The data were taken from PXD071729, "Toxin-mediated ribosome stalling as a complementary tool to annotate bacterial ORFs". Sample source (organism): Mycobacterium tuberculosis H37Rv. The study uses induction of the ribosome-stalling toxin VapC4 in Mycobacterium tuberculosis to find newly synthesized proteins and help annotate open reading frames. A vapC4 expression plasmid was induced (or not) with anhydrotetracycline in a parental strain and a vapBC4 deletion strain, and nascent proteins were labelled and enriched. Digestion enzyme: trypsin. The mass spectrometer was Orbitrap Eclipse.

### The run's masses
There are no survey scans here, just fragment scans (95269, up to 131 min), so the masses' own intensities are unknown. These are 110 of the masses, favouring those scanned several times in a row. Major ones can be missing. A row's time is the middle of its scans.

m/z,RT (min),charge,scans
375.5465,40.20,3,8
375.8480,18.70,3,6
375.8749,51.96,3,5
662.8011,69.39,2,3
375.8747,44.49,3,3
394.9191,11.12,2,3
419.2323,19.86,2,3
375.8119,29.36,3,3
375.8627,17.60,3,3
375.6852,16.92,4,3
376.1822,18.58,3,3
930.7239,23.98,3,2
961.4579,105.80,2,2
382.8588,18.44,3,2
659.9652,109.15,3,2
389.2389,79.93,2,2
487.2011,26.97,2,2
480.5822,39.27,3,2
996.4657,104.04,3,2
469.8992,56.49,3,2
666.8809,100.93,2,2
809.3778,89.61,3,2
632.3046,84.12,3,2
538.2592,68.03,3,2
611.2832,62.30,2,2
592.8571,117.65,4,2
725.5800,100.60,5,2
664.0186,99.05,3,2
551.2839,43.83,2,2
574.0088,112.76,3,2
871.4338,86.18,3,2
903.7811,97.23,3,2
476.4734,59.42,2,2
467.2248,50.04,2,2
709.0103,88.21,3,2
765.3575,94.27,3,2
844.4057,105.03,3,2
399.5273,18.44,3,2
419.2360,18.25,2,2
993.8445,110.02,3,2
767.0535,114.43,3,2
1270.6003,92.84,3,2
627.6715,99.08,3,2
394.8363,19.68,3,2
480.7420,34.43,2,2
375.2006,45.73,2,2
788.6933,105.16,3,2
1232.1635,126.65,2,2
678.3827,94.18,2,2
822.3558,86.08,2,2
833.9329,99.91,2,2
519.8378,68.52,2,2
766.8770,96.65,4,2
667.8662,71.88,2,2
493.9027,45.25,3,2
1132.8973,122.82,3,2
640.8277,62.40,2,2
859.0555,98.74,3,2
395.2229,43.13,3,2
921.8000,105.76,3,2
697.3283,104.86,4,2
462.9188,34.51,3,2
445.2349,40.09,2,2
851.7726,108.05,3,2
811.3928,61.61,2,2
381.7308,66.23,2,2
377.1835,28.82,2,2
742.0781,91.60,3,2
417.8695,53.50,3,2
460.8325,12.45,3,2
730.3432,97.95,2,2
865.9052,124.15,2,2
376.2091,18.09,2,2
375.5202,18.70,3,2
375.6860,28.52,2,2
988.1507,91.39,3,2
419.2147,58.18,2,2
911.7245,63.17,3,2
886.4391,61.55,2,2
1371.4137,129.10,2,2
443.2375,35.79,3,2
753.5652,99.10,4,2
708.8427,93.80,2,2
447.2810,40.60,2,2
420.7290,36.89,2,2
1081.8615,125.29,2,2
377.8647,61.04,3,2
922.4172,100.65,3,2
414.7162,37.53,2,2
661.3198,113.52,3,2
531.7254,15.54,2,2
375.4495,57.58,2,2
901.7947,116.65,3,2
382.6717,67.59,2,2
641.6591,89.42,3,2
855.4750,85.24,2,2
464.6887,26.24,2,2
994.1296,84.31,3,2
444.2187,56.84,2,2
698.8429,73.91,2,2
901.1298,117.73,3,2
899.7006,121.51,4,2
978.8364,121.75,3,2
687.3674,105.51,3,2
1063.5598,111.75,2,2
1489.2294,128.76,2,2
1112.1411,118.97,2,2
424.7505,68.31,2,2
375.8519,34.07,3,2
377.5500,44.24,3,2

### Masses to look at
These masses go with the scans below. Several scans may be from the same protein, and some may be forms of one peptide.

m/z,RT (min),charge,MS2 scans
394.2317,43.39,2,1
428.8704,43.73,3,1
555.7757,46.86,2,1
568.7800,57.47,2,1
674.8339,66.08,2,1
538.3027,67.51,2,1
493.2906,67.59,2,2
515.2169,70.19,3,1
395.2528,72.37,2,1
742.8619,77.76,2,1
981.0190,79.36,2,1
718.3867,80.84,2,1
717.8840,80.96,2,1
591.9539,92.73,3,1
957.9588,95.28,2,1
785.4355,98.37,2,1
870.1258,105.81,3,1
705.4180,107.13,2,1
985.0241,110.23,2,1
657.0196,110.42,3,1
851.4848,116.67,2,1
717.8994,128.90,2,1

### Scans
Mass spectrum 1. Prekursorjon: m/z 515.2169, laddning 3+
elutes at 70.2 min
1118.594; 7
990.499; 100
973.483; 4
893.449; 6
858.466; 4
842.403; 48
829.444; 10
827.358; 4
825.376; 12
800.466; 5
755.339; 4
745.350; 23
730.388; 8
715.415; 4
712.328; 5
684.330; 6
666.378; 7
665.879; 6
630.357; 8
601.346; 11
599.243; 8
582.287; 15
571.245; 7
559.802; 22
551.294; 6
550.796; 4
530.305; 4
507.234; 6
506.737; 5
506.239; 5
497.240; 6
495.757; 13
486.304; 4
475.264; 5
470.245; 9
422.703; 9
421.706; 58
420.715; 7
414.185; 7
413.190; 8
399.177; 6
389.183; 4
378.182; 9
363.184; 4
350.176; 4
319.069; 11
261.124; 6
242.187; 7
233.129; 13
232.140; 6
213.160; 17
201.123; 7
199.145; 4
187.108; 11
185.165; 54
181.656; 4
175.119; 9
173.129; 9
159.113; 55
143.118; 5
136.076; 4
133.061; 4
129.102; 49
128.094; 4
Suggested sequence: no reliable match
Some peaks fit a peptide that may have been co-isolated: LVVIKPYEANQLR, charge 3, m/z 514.97; its peaks: y_1 175.119, b_2 213.160, y_4 530.305, y_6 730.388, y_7 893.449, y_8 990.499, y_9 1118.594

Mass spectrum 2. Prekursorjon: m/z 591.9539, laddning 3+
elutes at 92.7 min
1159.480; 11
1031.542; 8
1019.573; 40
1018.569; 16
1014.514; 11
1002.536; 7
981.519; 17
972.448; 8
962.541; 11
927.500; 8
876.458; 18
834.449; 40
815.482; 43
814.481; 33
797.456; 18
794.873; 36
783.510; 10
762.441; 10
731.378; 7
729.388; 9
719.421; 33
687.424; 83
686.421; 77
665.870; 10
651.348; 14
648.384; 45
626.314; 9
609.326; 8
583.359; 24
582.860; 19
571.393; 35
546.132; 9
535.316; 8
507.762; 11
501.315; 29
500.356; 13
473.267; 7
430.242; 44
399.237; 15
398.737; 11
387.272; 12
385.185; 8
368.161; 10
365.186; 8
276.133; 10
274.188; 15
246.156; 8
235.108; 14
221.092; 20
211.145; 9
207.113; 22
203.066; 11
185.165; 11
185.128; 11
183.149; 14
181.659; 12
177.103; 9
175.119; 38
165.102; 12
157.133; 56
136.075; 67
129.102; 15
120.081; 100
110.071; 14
Suggested sequence: unassigned

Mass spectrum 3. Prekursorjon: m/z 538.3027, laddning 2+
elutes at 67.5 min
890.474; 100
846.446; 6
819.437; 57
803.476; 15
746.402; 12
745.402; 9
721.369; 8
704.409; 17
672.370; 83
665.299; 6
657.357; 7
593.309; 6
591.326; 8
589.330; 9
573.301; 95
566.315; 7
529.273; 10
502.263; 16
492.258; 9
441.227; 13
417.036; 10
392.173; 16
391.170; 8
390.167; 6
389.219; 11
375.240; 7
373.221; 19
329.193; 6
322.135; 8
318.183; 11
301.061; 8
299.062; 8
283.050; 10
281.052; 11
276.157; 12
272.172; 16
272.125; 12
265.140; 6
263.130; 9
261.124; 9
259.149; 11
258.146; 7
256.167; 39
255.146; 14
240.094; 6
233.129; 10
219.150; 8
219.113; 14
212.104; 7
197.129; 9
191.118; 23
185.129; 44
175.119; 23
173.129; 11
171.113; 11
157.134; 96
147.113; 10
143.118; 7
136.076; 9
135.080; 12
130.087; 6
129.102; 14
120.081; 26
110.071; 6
Suggested sequence: AIAFVAETPR picked at isotope +1
Est. probability: 0.99
Could also be: none
From: Probable oxidoreductase (Rv0765c, I6WZD9)
Ion assignments:
120.081,immonium F
143.118,VA-CO internal
157.134,a_2
171.113,VA internal
175.119,y_1
185.129,b_2
191.118,AF-CO internal
219.113,AF internal
255.146,y_2-NH3
256.167,b_3
272.172,y_2
318.183,AFV internal
373.221,y_3
389.219,AFVA internal
502.263,y_4
573.301,y_5
672.370,y_6
819.437,y_7
890.474,y_8

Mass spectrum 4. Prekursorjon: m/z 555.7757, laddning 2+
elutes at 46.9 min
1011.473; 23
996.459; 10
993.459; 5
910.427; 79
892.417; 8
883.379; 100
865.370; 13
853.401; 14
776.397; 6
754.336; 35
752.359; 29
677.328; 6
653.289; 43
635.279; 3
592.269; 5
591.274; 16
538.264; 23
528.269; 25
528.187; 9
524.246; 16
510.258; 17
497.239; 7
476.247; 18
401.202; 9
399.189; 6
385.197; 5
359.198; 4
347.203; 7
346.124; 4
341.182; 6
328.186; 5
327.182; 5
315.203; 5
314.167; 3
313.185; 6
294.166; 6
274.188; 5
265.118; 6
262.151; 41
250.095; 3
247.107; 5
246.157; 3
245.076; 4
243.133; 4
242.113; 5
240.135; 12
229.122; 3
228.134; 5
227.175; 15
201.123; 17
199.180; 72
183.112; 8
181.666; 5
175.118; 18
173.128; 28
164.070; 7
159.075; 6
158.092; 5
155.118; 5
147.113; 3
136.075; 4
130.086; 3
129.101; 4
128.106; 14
Suggested sequence: VTGTVEFDSR
Est. probability: 0.99
Could also be: none
From: UDP-N-acetylmuramoyl-tripeptide--D-alanyl-D-alanine ligase (murF, P9WJL1)
Ion assignments:
158.092,y_1-NH3
159.075,TG internal
173.128,a_2
175.118,y_1
183.112,b_2-H2O
201.123,b_2
240.135,b_3-H2O
262.151,y_2
341.182,b_4-H2O
497.239,y_9-H2O(2+)
524.246,y_4
635.279,y_5-H2O
653.289,y_5
752.359,y_6
853.401,y_7
892.417,y_8-H2O
910.427,y_8
993.459,y_9-H2O
1011.473,y_9
Apparently also in the isolation window: LIEYDETAR, charge 2, m/z 555.28; its peaks: b_2 227.175, y_2 246.157, y_3 347.203, y_4 476.247, y_5 591.274, y_6 754.336, y_7 883.379, y_8 996.459

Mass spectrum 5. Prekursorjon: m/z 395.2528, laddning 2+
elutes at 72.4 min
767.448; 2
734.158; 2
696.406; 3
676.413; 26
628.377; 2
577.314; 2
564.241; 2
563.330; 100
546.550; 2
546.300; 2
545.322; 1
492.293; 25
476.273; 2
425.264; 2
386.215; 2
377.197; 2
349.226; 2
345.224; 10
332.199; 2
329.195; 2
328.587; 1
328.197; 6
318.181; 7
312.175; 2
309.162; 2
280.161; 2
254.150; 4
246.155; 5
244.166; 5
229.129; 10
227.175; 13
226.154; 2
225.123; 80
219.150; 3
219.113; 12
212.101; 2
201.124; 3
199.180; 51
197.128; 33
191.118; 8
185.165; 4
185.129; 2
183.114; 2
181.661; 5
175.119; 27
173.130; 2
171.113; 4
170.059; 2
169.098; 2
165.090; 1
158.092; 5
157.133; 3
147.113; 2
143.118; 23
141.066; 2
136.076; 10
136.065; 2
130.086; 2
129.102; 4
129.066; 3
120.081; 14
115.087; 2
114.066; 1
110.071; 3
Suggested sequence: LLAFVAR
Est. probability: 0.99
Could also be: none
From: Transmembrane protein (Rv0029, P71599)
Ion assignments:
120.081,immonium F
143.118,VA-CO internal
157.133,LA-CO internal
158.092,y_1-NH3
171.113,VA internal
175.119,y_1
185.129,LA internal
191.118,AF-CO internal
199.180,a_2
219.113,AF internal
227.175,b_2
229.129,y_2-NH3
246.155,y_2
318.181,AFV internal
328.197,y_3-NH3
332.199,LAF internal
345.224,y_3
492.293,y_4
546.300,y_5-NH3
563.330,y_5
676.413,y_6

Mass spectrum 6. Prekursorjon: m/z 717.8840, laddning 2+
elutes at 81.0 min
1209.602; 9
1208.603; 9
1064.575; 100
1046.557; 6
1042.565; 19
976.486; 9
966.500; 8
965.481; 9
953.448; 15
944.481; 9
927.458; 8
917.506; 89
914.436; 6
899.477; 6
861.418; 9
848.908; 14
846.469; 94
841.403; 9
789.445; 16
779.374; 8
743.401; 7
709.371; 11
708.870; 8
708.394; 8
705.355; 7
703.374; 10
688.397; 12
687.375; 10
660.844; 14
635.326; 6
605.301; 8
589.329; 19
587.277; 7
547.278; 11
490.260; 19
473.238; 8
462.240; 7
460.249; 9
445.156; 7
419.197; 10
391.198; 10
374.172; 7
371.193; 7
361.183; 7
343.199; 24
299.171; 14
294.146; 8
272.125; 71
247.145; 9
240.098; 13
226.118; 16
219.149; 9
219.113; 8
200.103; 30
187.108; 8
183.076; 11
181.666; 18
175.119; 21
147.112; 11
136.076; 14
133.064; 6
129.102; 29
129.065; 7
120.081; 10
Suggested sequence: VGDVFAGTVVVSER
Est. probability: 0.99
Could also be: none
From: Possible conserved membrane protein (Rv3695, O69663)
Ion assignments:
120.081,immonium F
129.065,AG internal
129.102,a_2
175.119,y_1
187.108,VS internal
219.113,FA internal
219.149,VF-CO internal
247.145,VF internal
272.125,b_3
343.199,a_4
371.193,b_4
374.172,y_3-NH3
391.198,y_3
473.238,y_4-NH3
490.260,y_4
589.329,y_5
688.397,y_6
708.870,precursor-H2O(2+)
709.371,precursor-NH3(2+)
789.445,y_7
846.469,y_8
917.506,y_9
1046.557,y_10-H2O
1064.575,y_10

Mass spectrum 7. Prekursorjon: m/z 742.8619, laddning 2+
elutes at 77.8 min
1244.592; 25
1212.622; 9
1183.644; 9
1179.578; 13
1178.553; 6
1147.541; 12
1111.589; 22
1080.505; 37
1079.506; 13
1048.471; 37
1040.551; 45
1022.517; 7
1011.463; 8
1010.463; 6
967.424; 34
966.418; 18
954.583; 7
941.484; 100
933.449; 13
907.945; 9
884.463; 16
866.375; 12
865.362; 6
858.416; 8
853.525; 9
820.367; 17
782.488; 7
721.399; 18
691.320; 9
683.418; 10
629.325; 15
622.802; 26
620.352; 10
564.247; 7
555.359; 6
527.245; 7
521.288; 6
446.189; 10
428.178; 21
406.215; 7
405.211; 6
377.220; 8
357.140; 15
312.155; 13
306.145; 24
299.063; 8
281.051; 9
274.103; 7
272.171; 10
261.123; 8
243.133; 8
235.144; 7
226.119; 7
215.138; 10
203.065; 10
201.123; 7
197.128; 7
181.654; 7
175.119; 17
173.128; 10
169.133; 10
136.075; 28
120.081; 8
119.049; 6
Suggested sequence: none found
Some peaks fit a peptide that may have been co-isolated: SDATAVGYTVQAFR, charge 2, m/z 743.37; its peaks: y_1 175.119, b_2 203.065, b_3 274.103, b_5 446.189, y_5 620.352, y_6 721.399, y_7 884.463, y_8 941.484, y_9 1040.551, y_10 1111.589

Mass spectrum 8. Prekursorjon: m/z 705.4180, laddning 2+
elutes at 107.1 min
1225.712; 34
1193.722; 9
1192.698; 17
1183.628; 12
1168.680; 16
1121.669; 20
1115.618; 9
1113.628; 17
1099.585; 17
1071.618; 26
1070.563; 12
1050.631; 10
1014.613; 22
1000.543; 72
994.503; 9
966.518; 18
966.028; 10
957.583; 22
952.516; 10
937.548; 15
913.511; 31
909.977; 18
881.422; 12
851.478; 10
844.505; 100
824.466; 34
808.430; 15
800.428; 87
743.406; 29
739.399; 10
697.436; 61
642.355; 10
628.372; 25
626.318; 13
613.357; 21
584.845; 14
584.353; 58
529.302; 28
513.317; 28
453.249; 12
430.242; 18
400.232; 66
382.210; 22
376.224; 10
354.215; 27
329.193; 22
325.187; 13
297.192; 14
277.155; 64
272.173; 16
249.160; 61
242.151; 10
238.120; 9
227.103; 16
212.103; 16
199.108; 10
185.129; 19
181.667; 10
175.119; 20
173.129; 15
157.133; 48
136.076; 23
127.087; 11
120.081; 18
Suggested sequence: AIGPGGLFLALPGAR
Est. probability: 0.99
Could also be: none
From: UDP-N-acetylmuramoyl-tripeptide--D-alanyl-D-alanine ligase (murF, P9WJL1)
Ion assignments:
120.081,immonium F
157.133,a_2
175.119,y_1
185.129,b_2
212.103,GPG internal
242.151,b_3
325.187,IGPG internal
400.232,y_4
453.249,b_6
513.317,y_5
584.353,y_6
584.845,y_12(2+)
613.357,y_13(2+)
697.436,y_7
844.505,y_8
957.583,y_9
1014.613,y_10
1168.680,y_12
1225.712,y_13
Apparently also in the isolation window: LYVPASIEQISLGDVVTGPR, charge 3, m/z 705.39; its peaks: y_2 272.173, b_2 277.155, y_3 329.193, b_3 376.224, y_4 430.242, y_7 743.406, y_8 800.428, y_9 913.511, y_10 1000.543, y_11 1113.628

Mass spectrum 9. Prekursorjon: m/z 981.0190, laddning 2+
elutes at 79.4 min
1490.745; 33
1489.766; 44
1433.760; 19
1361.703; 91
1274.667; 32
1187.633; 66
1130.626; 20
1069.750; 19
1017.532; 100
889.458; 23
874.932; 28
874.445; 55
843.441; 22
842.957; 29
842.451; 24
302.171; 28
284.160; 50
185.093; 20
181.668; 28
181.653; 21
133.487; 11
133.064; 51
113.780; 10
Suggested sequence: TTVVAGASSGIGAATATELAGR
Est. probability: 0.90
Could also be: none
From: Probable oxidoreductase (Rv0765c, I6WZD9)
Ion assignments:
185.093,b_2-H2O
284.160,b_3-H2O
302.171,b_3
889.458,y_9
1017.532,y_11
1130.626,y_12
1187.633,y_13
1274.667,y_14
1361.703,y_15
1489.766,y_17

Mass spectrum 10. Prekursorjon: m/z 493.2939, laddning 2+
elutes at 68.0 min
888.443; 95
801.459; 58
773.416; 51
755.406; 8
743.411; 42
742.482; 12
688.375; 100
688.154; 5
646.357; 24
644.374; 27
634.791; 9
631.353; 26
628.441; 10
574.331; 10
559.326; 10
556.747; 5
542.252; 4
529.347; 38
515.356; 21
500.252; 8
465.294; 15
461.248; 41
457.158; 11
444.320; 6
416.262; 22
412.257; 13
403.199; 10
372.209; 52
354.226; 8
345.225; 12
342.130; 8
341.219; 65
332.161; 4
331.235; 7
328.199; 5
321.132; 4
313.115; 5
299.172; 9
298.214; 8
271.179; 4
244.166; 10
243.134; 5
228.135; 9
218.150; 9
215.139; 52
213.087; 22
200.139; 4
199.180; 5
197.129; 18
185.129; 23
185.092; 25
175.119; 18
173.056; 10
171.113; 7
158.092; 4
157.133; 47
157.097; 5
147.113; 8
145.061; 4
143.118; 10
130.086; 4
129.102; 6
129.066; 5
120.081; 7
Suggested sequence: ALLGGLGAASR
Est. probability: 0.99
Could also be: none
From: Oxidoreductase (J8J21_09775, A0ABD4Q488)
Ion assignments:
157.133,a_2
158.092,y_1-NH3
175.119,y_1
185.129,b_2
228.135,LGG internal
298.214,b_3
299.172,GLGA internal
412.257,b_5
461.248,y_5
574.331,y_6
631.353,y_7
688.375,y_8
801.459,y_9
Apparently also in the isolation window: EIPSFAPPK, charge 2, m/z 493.27; its peaks: y_1 147.113, b_2 243.134, y_2 244.166, y_3 341.219, y_5 559.326, y_6 646.357, y_7 743.411

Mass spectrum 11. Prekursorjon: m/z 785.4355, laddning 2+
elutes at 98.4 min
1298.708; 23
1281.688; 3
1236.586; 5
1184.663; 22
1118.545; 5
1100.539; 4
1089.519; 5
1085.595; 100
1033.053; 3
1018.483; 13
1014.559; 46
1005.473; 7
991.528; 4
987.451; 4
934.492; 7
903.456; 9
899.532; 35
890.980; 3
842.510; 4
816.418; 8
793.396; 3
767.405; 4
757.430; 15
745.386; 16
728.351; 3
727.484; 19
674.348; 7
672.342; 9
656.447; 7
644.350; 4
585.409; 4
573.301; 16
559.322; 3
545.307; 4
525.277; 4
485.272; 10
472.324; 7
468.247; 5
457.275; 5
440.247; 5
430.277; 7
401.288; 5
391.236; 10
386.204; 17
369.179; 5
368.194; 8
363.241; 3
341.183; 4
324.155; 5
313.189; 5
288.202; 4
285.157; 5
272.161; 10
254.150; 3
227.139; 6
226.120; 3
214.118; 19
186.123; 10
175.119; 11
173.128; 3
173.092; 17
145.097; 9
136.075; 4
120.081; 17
Suggested sequence: TAVNVADGDAALALLR
Est. probability: 0.99
Could also be: none
From: UDP-N-acetylmuramoyl-tripeptide--D-alanyl-D-alanine ligase (murF, P9WJL1)
Ion assignments:
145.097,a_2
173.092,b_2
175.119,y_1
186.123,VN-CO internal
214.118,VN internal
254.150,b_3-H2O
272.161,b_3
285.157,AVN internal
288.202,y_2
313.189,VNV internal
368.194,b_4-H2O
369.179,b_4-NH3
386.204,b_4
401.288,y_3
457.275,a_5
468.247,b_5-NH3
472.324,y_4
485.272,b_5
585.409,y_5
656.447,y_6
727.484,y_7
728.351,b_8
842.510,y_8
899.532,y_9
1014.559,y_10
1085.595,y_11
1184.663,y_12
1281.688,y_13-NH3
1298.708,y_13

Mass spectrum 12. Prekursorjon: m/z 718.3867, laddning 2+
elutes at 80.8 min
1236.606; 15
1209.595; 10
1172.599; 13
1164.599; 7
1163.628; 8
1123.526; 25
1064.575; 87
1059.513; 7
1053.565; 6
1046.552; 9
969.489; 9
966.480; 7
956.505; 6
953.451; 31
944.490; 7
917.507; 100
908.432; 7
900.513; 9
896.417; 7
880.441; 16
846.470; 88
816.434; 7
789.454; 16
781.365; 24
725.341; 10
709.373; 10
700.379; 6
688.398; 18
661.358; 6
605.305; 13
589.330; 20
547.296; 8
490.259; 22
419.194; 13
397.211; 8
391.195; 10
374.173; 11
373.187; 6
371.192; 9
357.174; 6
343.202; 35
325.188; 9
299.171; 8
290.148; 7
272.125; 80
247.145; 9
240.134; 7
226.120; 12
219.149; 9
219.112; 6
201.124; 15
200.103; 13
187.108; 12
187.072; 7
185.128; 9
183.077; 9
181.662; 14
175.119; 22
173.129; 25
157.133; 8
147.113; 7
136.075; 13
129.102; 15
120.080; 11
Suggested sequence: VGDVFAGTVVVSER picked at isotope +1
Est. probability: 0.99
Could also be: none
From: Possible conserved membrane protein (Rv3695, O69663)
Ion assignments:
120.080,immonium F
129.102,a_2
173.129,TV-CO internal
175.119,y_1
187.108,VS internal
201.124,TV internal
219.112,FA internal
219.149,VF-CO internal
247.145,VF internal
272.125,b_3
371.192,b_4
373.187,y_3-H2O
391.195,y_3
419.194,GDVF internal
490.259,y_4
589.330,y_5
688.398,y_6
709.373,precursor-NH3(2+)
789.454,y_7
846.470,y_8
917.507,y_9
1064.575,y_10

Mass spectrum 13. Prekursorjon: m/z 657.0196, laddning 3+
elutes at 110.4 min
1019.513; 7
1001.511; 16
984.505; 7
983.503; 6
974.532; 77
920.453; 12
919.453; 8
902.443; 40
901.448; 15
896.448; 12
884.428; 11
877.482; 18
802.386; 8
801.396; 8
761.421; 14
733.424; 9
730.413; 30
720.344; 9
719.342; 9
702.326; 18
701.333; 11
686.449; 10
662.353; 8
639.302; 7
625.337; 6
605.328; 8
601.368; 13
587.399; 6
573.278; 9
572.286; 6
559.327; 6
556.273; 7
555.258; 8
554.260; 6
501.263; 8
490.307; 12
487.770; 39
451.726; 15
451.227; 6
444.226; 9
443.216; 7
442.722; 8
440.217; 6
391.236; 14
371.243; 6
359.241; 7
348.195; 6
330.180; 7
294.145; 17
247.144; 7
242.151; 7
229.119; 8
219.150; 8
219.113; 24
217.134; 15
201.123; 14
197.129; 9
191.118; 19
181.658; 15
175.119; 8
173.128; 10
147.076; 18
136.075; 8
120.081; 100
Suggested sequence: FSPPPVVDGVPFELELAR
Est. probability: 0.90
Could also be: none
From: Oxidoreductase (J8J21_09775, A0ABD4Q488)
Ion assignments:
120.081,immonium F
175.119,y_1
359.241,y_3
391.236,PPPV internal
487.770,y_8(2+)
490.307,PPPVV internal
601.368,y_5
605.328,PPPVVD internal
625.337,b_6
730.413,y_6
877.482,y_7
896.448,b_9
974.532,y_8

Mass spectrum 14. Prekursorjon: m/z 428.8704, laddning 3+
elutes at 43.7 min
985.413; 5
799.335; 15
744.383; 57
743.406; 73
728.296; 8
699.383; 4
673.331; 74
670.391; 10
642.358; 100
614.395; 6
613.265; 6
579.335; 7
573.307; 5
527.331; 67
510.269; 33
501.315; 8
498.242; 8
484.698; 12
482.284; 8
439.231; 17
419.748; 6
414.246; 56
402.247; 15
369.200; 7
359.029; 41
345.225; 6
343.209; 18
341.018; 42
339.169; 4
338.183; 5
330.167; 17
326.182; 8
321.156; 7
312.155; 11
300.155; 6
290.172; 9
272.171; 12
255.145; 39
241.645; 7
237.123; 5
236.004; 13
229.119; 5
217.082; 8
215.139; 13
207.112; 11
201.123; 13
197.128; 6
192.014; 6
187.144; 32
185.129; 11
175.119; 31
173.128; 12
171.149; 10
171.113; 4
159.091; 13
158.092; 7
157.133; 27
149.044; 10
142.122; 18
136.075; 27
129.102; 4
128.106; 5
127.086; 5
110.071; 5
Suggested sequence: VTVWADDEHGR
Est. probability: 0.90
Could also be: none
From: Oxidoreductase (J8J21_09775, A0ABD4Q488)
Ion assignments:
110.071,immonium H
158.092,y_1-NH3
159.091,immonium W
173.128,a_2
175.119,y_1
201.123,b_2
369.200,y_3
484.698,y_8-NH3(2+)
498.242,y_4
613.265,y_5
728.296,y_6
799.335,y_7
985.413,y_8
Apparently also in the isolation window: ITDLAAPR, charge 2, m/z 428.75; its peaks: b_2 215.139, y_2 272.171, b_3 330.167, y_3 343.209, y_4 414.246, y_5 527.331, y_6 642.358, y_7 743.406

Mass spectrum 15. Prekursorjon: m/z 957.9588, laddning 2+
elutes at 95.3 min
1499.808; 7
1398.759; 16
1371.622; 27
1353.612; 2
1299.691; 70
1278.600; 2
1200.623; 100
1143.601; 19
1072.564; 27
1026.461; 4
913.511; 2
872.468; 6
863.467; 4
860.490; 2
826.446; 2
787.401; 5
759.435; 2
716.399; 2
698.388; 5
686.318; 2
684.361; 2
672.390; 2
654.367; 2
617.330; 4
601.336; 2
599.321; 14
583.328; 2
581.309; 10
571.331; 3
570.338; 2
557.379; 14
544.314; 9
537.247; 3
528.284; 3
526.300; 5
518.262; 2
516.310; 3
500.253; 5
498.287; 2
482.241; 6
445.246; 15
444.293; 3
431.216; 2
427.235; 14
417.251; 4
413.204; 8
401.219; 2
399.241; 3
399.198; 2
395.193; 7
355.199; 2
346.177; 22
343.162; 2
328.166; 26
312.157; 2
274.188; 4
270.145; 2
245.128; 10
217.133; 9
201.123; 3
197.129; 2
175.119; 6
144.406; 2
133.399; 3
Suggested sequence: ESLTIPTFSSSLDC(cam)TTR
Est. probability: 0.90
Could also be: none
From: Transmembrane protein (Rv0029, P71599)
Ion assignments:
175.119,y_1
312.157,b_3-H2O
413.204,b_4-H2O
431.216,b_4
537.247,y_4
686.318,y_12(2+)
1026.461,y_9
1353.612,y_12-H2O
1371.622,y_12
Apparently also in the isolation window: TAPFTVVGADPTSDIAVVR, charge 2, m/z 958.51; its peaks: b_3 270.145, y_2 274.188, y_4 444.293, b_5 518.262, y_5 557.379, b_6 617.330, b_7 716.399, y_7 759.435, y_8 860.490, y_10 1072.564, y_11 1143.601, y_12 1200.623, y_13 1299.691, y_14 1398.759, y_15 1499.808

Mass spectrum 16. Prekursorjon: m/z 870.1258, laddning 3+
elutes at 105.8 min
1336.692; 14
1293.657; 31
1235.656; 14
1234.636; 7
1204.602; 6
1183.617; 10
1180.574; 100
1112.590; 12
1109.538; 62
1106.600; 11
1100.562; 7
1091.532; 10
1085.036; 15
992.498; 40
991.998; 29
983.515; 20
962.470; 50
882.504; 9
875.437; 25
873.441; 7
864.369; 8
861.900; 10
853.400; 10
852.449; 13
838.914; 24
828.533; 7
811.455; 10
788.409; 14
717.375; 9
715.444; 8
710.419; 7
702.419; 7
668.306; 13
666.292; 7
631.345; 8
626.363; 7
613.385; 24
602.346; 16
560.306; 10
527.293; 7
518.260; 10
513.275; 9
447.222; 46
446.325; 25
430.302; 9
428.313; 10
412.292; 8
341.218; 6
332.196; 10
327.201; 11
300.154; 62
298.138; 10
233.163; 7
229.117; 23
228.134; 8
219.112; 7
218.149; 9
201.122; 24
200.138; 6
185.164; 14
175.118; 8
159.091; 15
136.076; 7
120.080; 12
Suggested sequence: VIGGLWPAELSSNTAETATLAEHLK
Est. probability: 0.90
Could also be: none
From: Transmembrane protein (Rv0029, P71599)
Ion assignments:
159.091,immonium W
185.164,a_2
327.201,b_4
626.363,b_6
710.419,y_6
811.455,y_7
882.504,y_8
991.998,y_19(2+)
992.498,y_19(2+) 13C
1085.036,y_20(2+)
1112.590,y_10
1183.617,y_11
Apparently also in the isolation window: DLAFIAFSSADGDLVAK, charge 2, m/z 870.45; its peaks: y_2 218.149, b_2 229.117, b_3 300.154, y_4 430.302, b_4 447.222, b_5 560.306, y_6 602.346, b_6 631.345, y_7 717.375, y_8 788.409, y_9 875.437, y_10 962.470, y_11 1109.538, y_12 1180.574, y_13 1293.657

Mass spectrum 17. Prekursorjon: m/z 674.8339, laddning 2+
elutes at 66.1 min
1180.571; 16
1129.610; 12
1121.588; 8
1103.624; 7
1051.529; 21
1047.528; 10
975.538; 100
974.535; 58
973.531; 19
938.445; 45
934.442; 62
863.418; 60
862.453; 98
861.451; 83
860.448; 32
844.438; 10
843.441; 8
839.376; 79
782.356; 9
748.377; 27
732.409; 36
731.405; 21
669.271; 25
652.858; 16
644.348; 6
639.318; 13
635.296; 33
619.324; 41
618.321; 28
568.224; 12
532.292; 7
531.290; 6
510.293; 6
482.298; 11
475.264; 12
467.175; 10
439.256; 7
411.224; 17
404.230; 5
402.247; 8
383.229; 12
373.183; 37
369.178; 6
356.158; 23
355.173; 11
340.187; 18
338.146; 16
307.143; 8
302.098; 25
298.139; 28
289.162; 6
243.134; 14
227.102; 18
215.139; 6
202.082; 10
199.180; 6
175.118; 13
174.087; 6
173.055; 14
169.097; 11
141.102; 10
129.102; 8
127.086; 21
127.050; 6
Suggested sequence: APELVGITTC(cam)C(cam)K
Est. probability: 0.99
Could also be: none
From: Transmembrane protein (Rv0029, P71599)
Ion assignments:
129.102,y_1-H2O
141.102,a_2
169.097,b_2
298.139,b_3
307.143,y_2
340.187,PEL internal
383.229,a_4
411.224,b_4
439.256,PELV internal
467.175,y_3
482.298,a_5
510.293,b_5
568.224,y_4
639.318,y_11(2+)
669.271,y_5
782.356,y_6
839.376,y_7
938.445,y_8
1051.529,y_9
1180.571,y_10
Apparently also in the isolation window: GDELADLC(cam)ASAAR, charge 2, m/z 674.81; its peaks: b_2 173.055, y_1 175.118, b_3 302.098, y_5 475.264, y_6 635.296, y_7 748.377, y_9 934.442, y_10 1047.528

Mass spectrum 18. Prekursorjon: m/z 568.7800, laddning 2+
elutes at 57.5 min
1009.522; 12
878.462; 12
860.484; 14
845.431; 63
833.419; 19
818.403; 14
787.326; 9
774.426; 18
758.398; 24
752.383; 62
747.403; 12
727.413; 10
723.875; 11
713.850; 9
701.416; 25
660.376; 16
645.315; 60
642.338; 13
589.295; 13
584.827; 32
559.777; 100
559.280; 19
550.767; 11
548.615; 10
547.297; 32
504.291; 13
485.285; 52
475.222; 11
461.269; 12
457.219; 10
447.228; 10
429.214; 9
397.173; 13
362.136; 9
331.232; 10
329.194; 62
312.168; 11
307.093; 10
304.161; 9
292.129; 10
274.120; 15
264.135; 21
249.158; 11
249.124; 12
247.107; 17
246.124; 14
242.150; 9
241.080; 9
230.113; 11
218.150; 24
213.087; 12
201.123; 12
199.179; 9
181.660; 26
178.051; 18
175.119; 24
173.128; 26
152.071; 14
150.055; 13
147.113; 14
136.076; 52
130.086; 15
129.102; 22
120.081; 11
Suggested sequence: QYSLC(cam)GVPGR
Est. probability: 0.99
Could also be: none
From: Oxidoreductase (J8J21_09775, A0ABD4Q488)
Ion assignments:
136.076,immonium Y
173.128,SL-CO internal
175.119,y_1
201.123,SL internal
264.135,a_2
274.120,b_2-H2O
292.129,b_2
312.168,y_3-NH3
329.194,y_3
362.136,b_3-NH3
475.222,b_4-NH3
485.285,y_5
559.777,precursor-H2O(2+)
645.315,y_6
758.398,y_7
845.431,y_8

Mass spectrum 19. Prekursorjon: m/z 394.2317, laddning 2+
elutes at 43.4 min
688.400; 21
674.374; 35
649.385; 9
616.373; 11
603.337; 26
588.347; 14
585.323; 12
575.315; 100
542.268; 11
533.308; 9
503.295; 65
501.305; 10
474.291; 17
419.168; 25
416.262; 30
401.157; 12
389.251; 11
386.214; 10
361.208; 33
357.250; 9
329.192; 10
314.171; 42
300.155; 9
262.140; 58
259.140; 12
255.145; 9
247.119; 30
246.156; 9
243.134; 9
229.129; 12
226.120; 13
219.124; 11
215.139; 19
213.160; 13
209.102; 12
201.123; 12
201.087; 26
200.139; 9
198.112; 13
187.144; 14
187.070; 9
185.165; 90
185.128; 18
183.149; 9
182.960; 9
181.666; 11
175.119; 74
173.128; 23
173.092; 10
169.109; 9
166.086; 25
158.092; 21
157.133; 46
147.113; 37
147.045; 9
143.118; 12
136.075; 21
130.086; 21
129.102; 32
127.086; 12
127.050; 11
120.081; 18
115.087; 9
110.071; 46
Suggested sequence: LAELVDK
Est. probability: 0.99
Could also be: none
From: Probable oxidoreductase (Rv0765c, I6WZD9)
Ion assignments:
129.102,y_1-H2O
130.086,y_1-NH3
147.113,y_1
157.133,a_2
185.128,b_2
262.140,y_2
314.171,b_3
361.208,y_3
474.291,y_4
585.323,y_5-H2O
603.337,y_5
674.374,y_6

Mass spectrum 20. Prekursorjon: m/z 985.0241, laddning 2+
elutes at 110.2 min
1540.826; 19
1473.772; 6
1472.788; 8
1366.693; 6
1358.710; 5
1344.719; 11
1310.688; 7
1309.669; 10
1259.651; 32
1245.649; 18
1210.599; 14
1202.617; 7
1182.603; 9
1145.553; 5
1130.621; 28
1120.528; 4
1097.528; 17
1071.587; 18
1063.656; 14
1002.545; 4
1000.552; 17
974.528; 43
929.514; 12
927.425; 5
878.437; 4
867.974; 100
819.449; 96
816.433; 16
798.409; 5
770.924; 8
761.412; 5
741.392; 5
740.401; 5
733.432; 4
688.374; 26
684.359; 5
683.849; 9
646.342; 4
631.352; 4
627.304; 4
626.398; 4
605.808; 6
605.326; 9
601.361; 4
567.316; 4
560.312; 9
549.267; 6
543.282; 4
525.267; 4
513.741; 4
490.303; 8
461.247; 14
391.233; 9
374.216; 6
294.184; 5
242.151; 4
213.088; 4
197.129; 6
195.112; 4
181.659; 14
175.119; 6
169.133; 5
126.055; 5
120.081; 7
Same neutral mass as scan 13, in a different charge state and at about the same time. Recurring here: that scan's y_1, y_5 and y_8.
Suggested sequence: FSPPPVVDGVPFELELAR
Est. probability: 0.99
Could also be: none
From: Oxidoreductase (J8J21_09775, A0ABD4Q488)
Ion assignments:
120.081,immonium F
169.133,PV-CO internal
175.119,y_1
195.112,PP internal
197.129,PV internal
391.233,PPPV internal
490.303,PPPVV internal
567.316,PVVDGV internal
601.361,y_5
605.326,PPPVVD internal
770.924,y_14(2+)
819.449,y_15(2+)
867.974,y_16(2+)
878.437,b_9-H2O
974.528,y_8
1130.621,y_10
1245.649,y_11
1344.719,y_12
1540.826,y_14
Apparently also in the isolation window: TADVRPGDDVAIVGLGGVGMAALQGAVSAGAR, charge 3, m/z 984.52; its peaks: y_4 374.216, y_5 461.247, y_6 560.312, y_7 631.352, y_8 688.374, y_9 816.433, y_10 929.514, y_11 1000.552, y_12 1071.587, b_11 1097.528, b_12 1210.599, y_14 1259.651, b_13 1309.669, b_14 1366.693

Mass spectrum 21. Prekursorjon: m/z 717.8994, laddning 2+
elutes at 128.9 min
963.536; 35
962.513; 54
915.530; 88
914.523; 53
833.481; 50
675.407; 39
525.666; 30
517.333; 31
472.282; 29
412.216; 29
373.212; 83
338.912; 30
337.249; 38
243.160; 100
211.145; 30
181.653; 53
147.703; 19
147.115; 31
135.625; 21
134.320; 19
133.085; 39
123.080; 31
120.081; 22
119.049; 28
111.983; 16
Suggested sequence: unassigned

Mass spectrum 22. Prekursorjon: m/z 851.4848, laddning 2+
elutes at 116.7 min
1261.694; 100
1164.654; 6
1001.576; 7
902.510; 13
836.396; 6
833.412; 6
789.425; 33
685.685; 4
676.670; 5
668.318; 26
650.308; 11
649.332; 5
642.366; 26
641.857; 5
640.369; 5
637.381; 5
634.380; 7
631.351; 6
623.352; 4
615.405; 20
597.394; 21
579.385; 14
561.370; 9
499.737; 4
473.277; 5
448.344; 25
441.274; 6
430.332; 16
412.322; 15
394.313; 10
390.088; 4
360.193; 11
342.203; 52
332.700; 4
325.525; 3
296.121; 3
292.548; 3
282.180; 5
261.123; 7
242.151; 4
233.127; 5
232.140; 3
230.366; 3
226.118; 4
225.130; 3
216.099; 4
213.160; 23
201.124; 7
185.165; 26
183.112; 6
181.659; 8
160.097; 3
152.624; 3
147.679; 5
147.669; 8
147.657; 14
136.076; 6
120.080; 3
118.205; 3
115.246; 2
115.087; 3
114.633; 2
Suggested sequence: VIEVPYVLPFLAEGR
Est. probability: 0.98
Could also be: none
From: Probable integral membrane cytochrome D ubiquinol oxidase (Subunit I) CydA (Cytochrome BD-I oxidase subunit I) (cydA, L7N662)
Ion assignments:
120.080,immonium F
136.076,immonium Y
185.165,a_2
213.160,b_2
232.140,y_2
233.127,PY-CO internal
261.123,PY internal
342.203,b_3
360.193,VPY internal
441.274,b_4
473.277,PYVL internal
631.351,y_11(2+)
789.425,y_7
902.510,y_8
1001.576,y_9
1261.694,y_11

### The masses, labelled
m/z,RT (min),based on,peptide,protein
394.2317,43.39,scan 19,LAELVDK,Probable oxidoreductase (I6WZD9)
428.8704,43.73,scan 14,VTVWADDEHGR,Oxidoreductase (A0ABD4Q488)
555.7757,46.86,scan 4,VTGTVEFDSR,murF
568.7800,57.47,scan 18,QYSLC(cam)GVPGR,Oxidoreductase (A0ABD4Q488)
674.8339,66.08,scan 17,APELVGITTC(cam)C(cam)K,Transmembrane protein (P71599)
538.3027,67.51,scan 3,AIAFVAETPR picked at isotope +1,Probable oxidoreductase (I6WZD9)
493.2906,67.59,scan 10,ALLGGLGAASR,Oxidoreductase (A0ABD4Q488)
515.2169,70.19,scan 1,no label,-
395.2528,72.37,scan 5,LLAFVAR,Transmembrane protein (P71599)
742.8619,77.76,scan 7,no label,-
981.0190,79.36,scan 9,TTVVAGASSGIGAATATELAGR,Probable oxidoreductase (I6WZD9)
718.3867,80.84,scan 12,VGDVFAGTVVVSER picked at isotope +1,Possible conserved membrane protein (O69663)
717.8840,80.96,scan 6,VGDVFAGTVVVSER,Possible conserved membrane protein (O69663)
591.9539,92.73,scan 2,no label,-
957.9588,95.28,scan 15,ESLTIPTFSSSLDC(cam)TTR,Transmembrane protein (P71599)
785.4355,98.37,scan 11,TAVNVADGDAALALLR,murF
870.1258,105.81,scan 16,VIGGLWPAELSSNTAETATLAEHLK,Transmembrane protein (P71599)
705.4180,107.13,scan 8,AIGPGGLFLALPGAR,murF
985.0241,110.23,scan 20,FSPPPVVDGVPFELELAR,Oxidoreductase (A0ABD4Q488)
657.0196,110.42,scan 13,FSPPPVVDGVPFELELAR,Oxidoreductase (A0ABD4Q488)
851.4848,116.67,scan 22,VIEVPYVLPFLAEGR,cydA
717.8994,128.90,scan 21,no label,-

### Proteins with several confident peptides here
- Scans 3, 9 and 19: 3 peptides of Probable oxidoreductase (Rv0765c, I6WZD9). These scans cover residues 12-33, 47-53 and 232-241 of its 275 residues.
- Scans 4, 8 and 11: 3 peptides of UDP-N-acetylmuramoyl-tripeptide--D-alanyl-D-alanine ligase (murF, P9WJL1). These scans cover residues 30-54 and 458-473 of its 510 residues.
- Scans 5, 15, 16 and 17: 4 peptides of Transmembrane protein (Rv0029, P71599). These scans cover residues 19-60, 172-178 and 228-239 of its 365 residues.
- Scans 10, 13, 14, 18 and 20: 4 peptides of Oxidoreductase (J8J21_09775, A0ABD4Q488). These scans cover residues 36-46, 106-115, 216-226 and 272-289 of its 363 residues.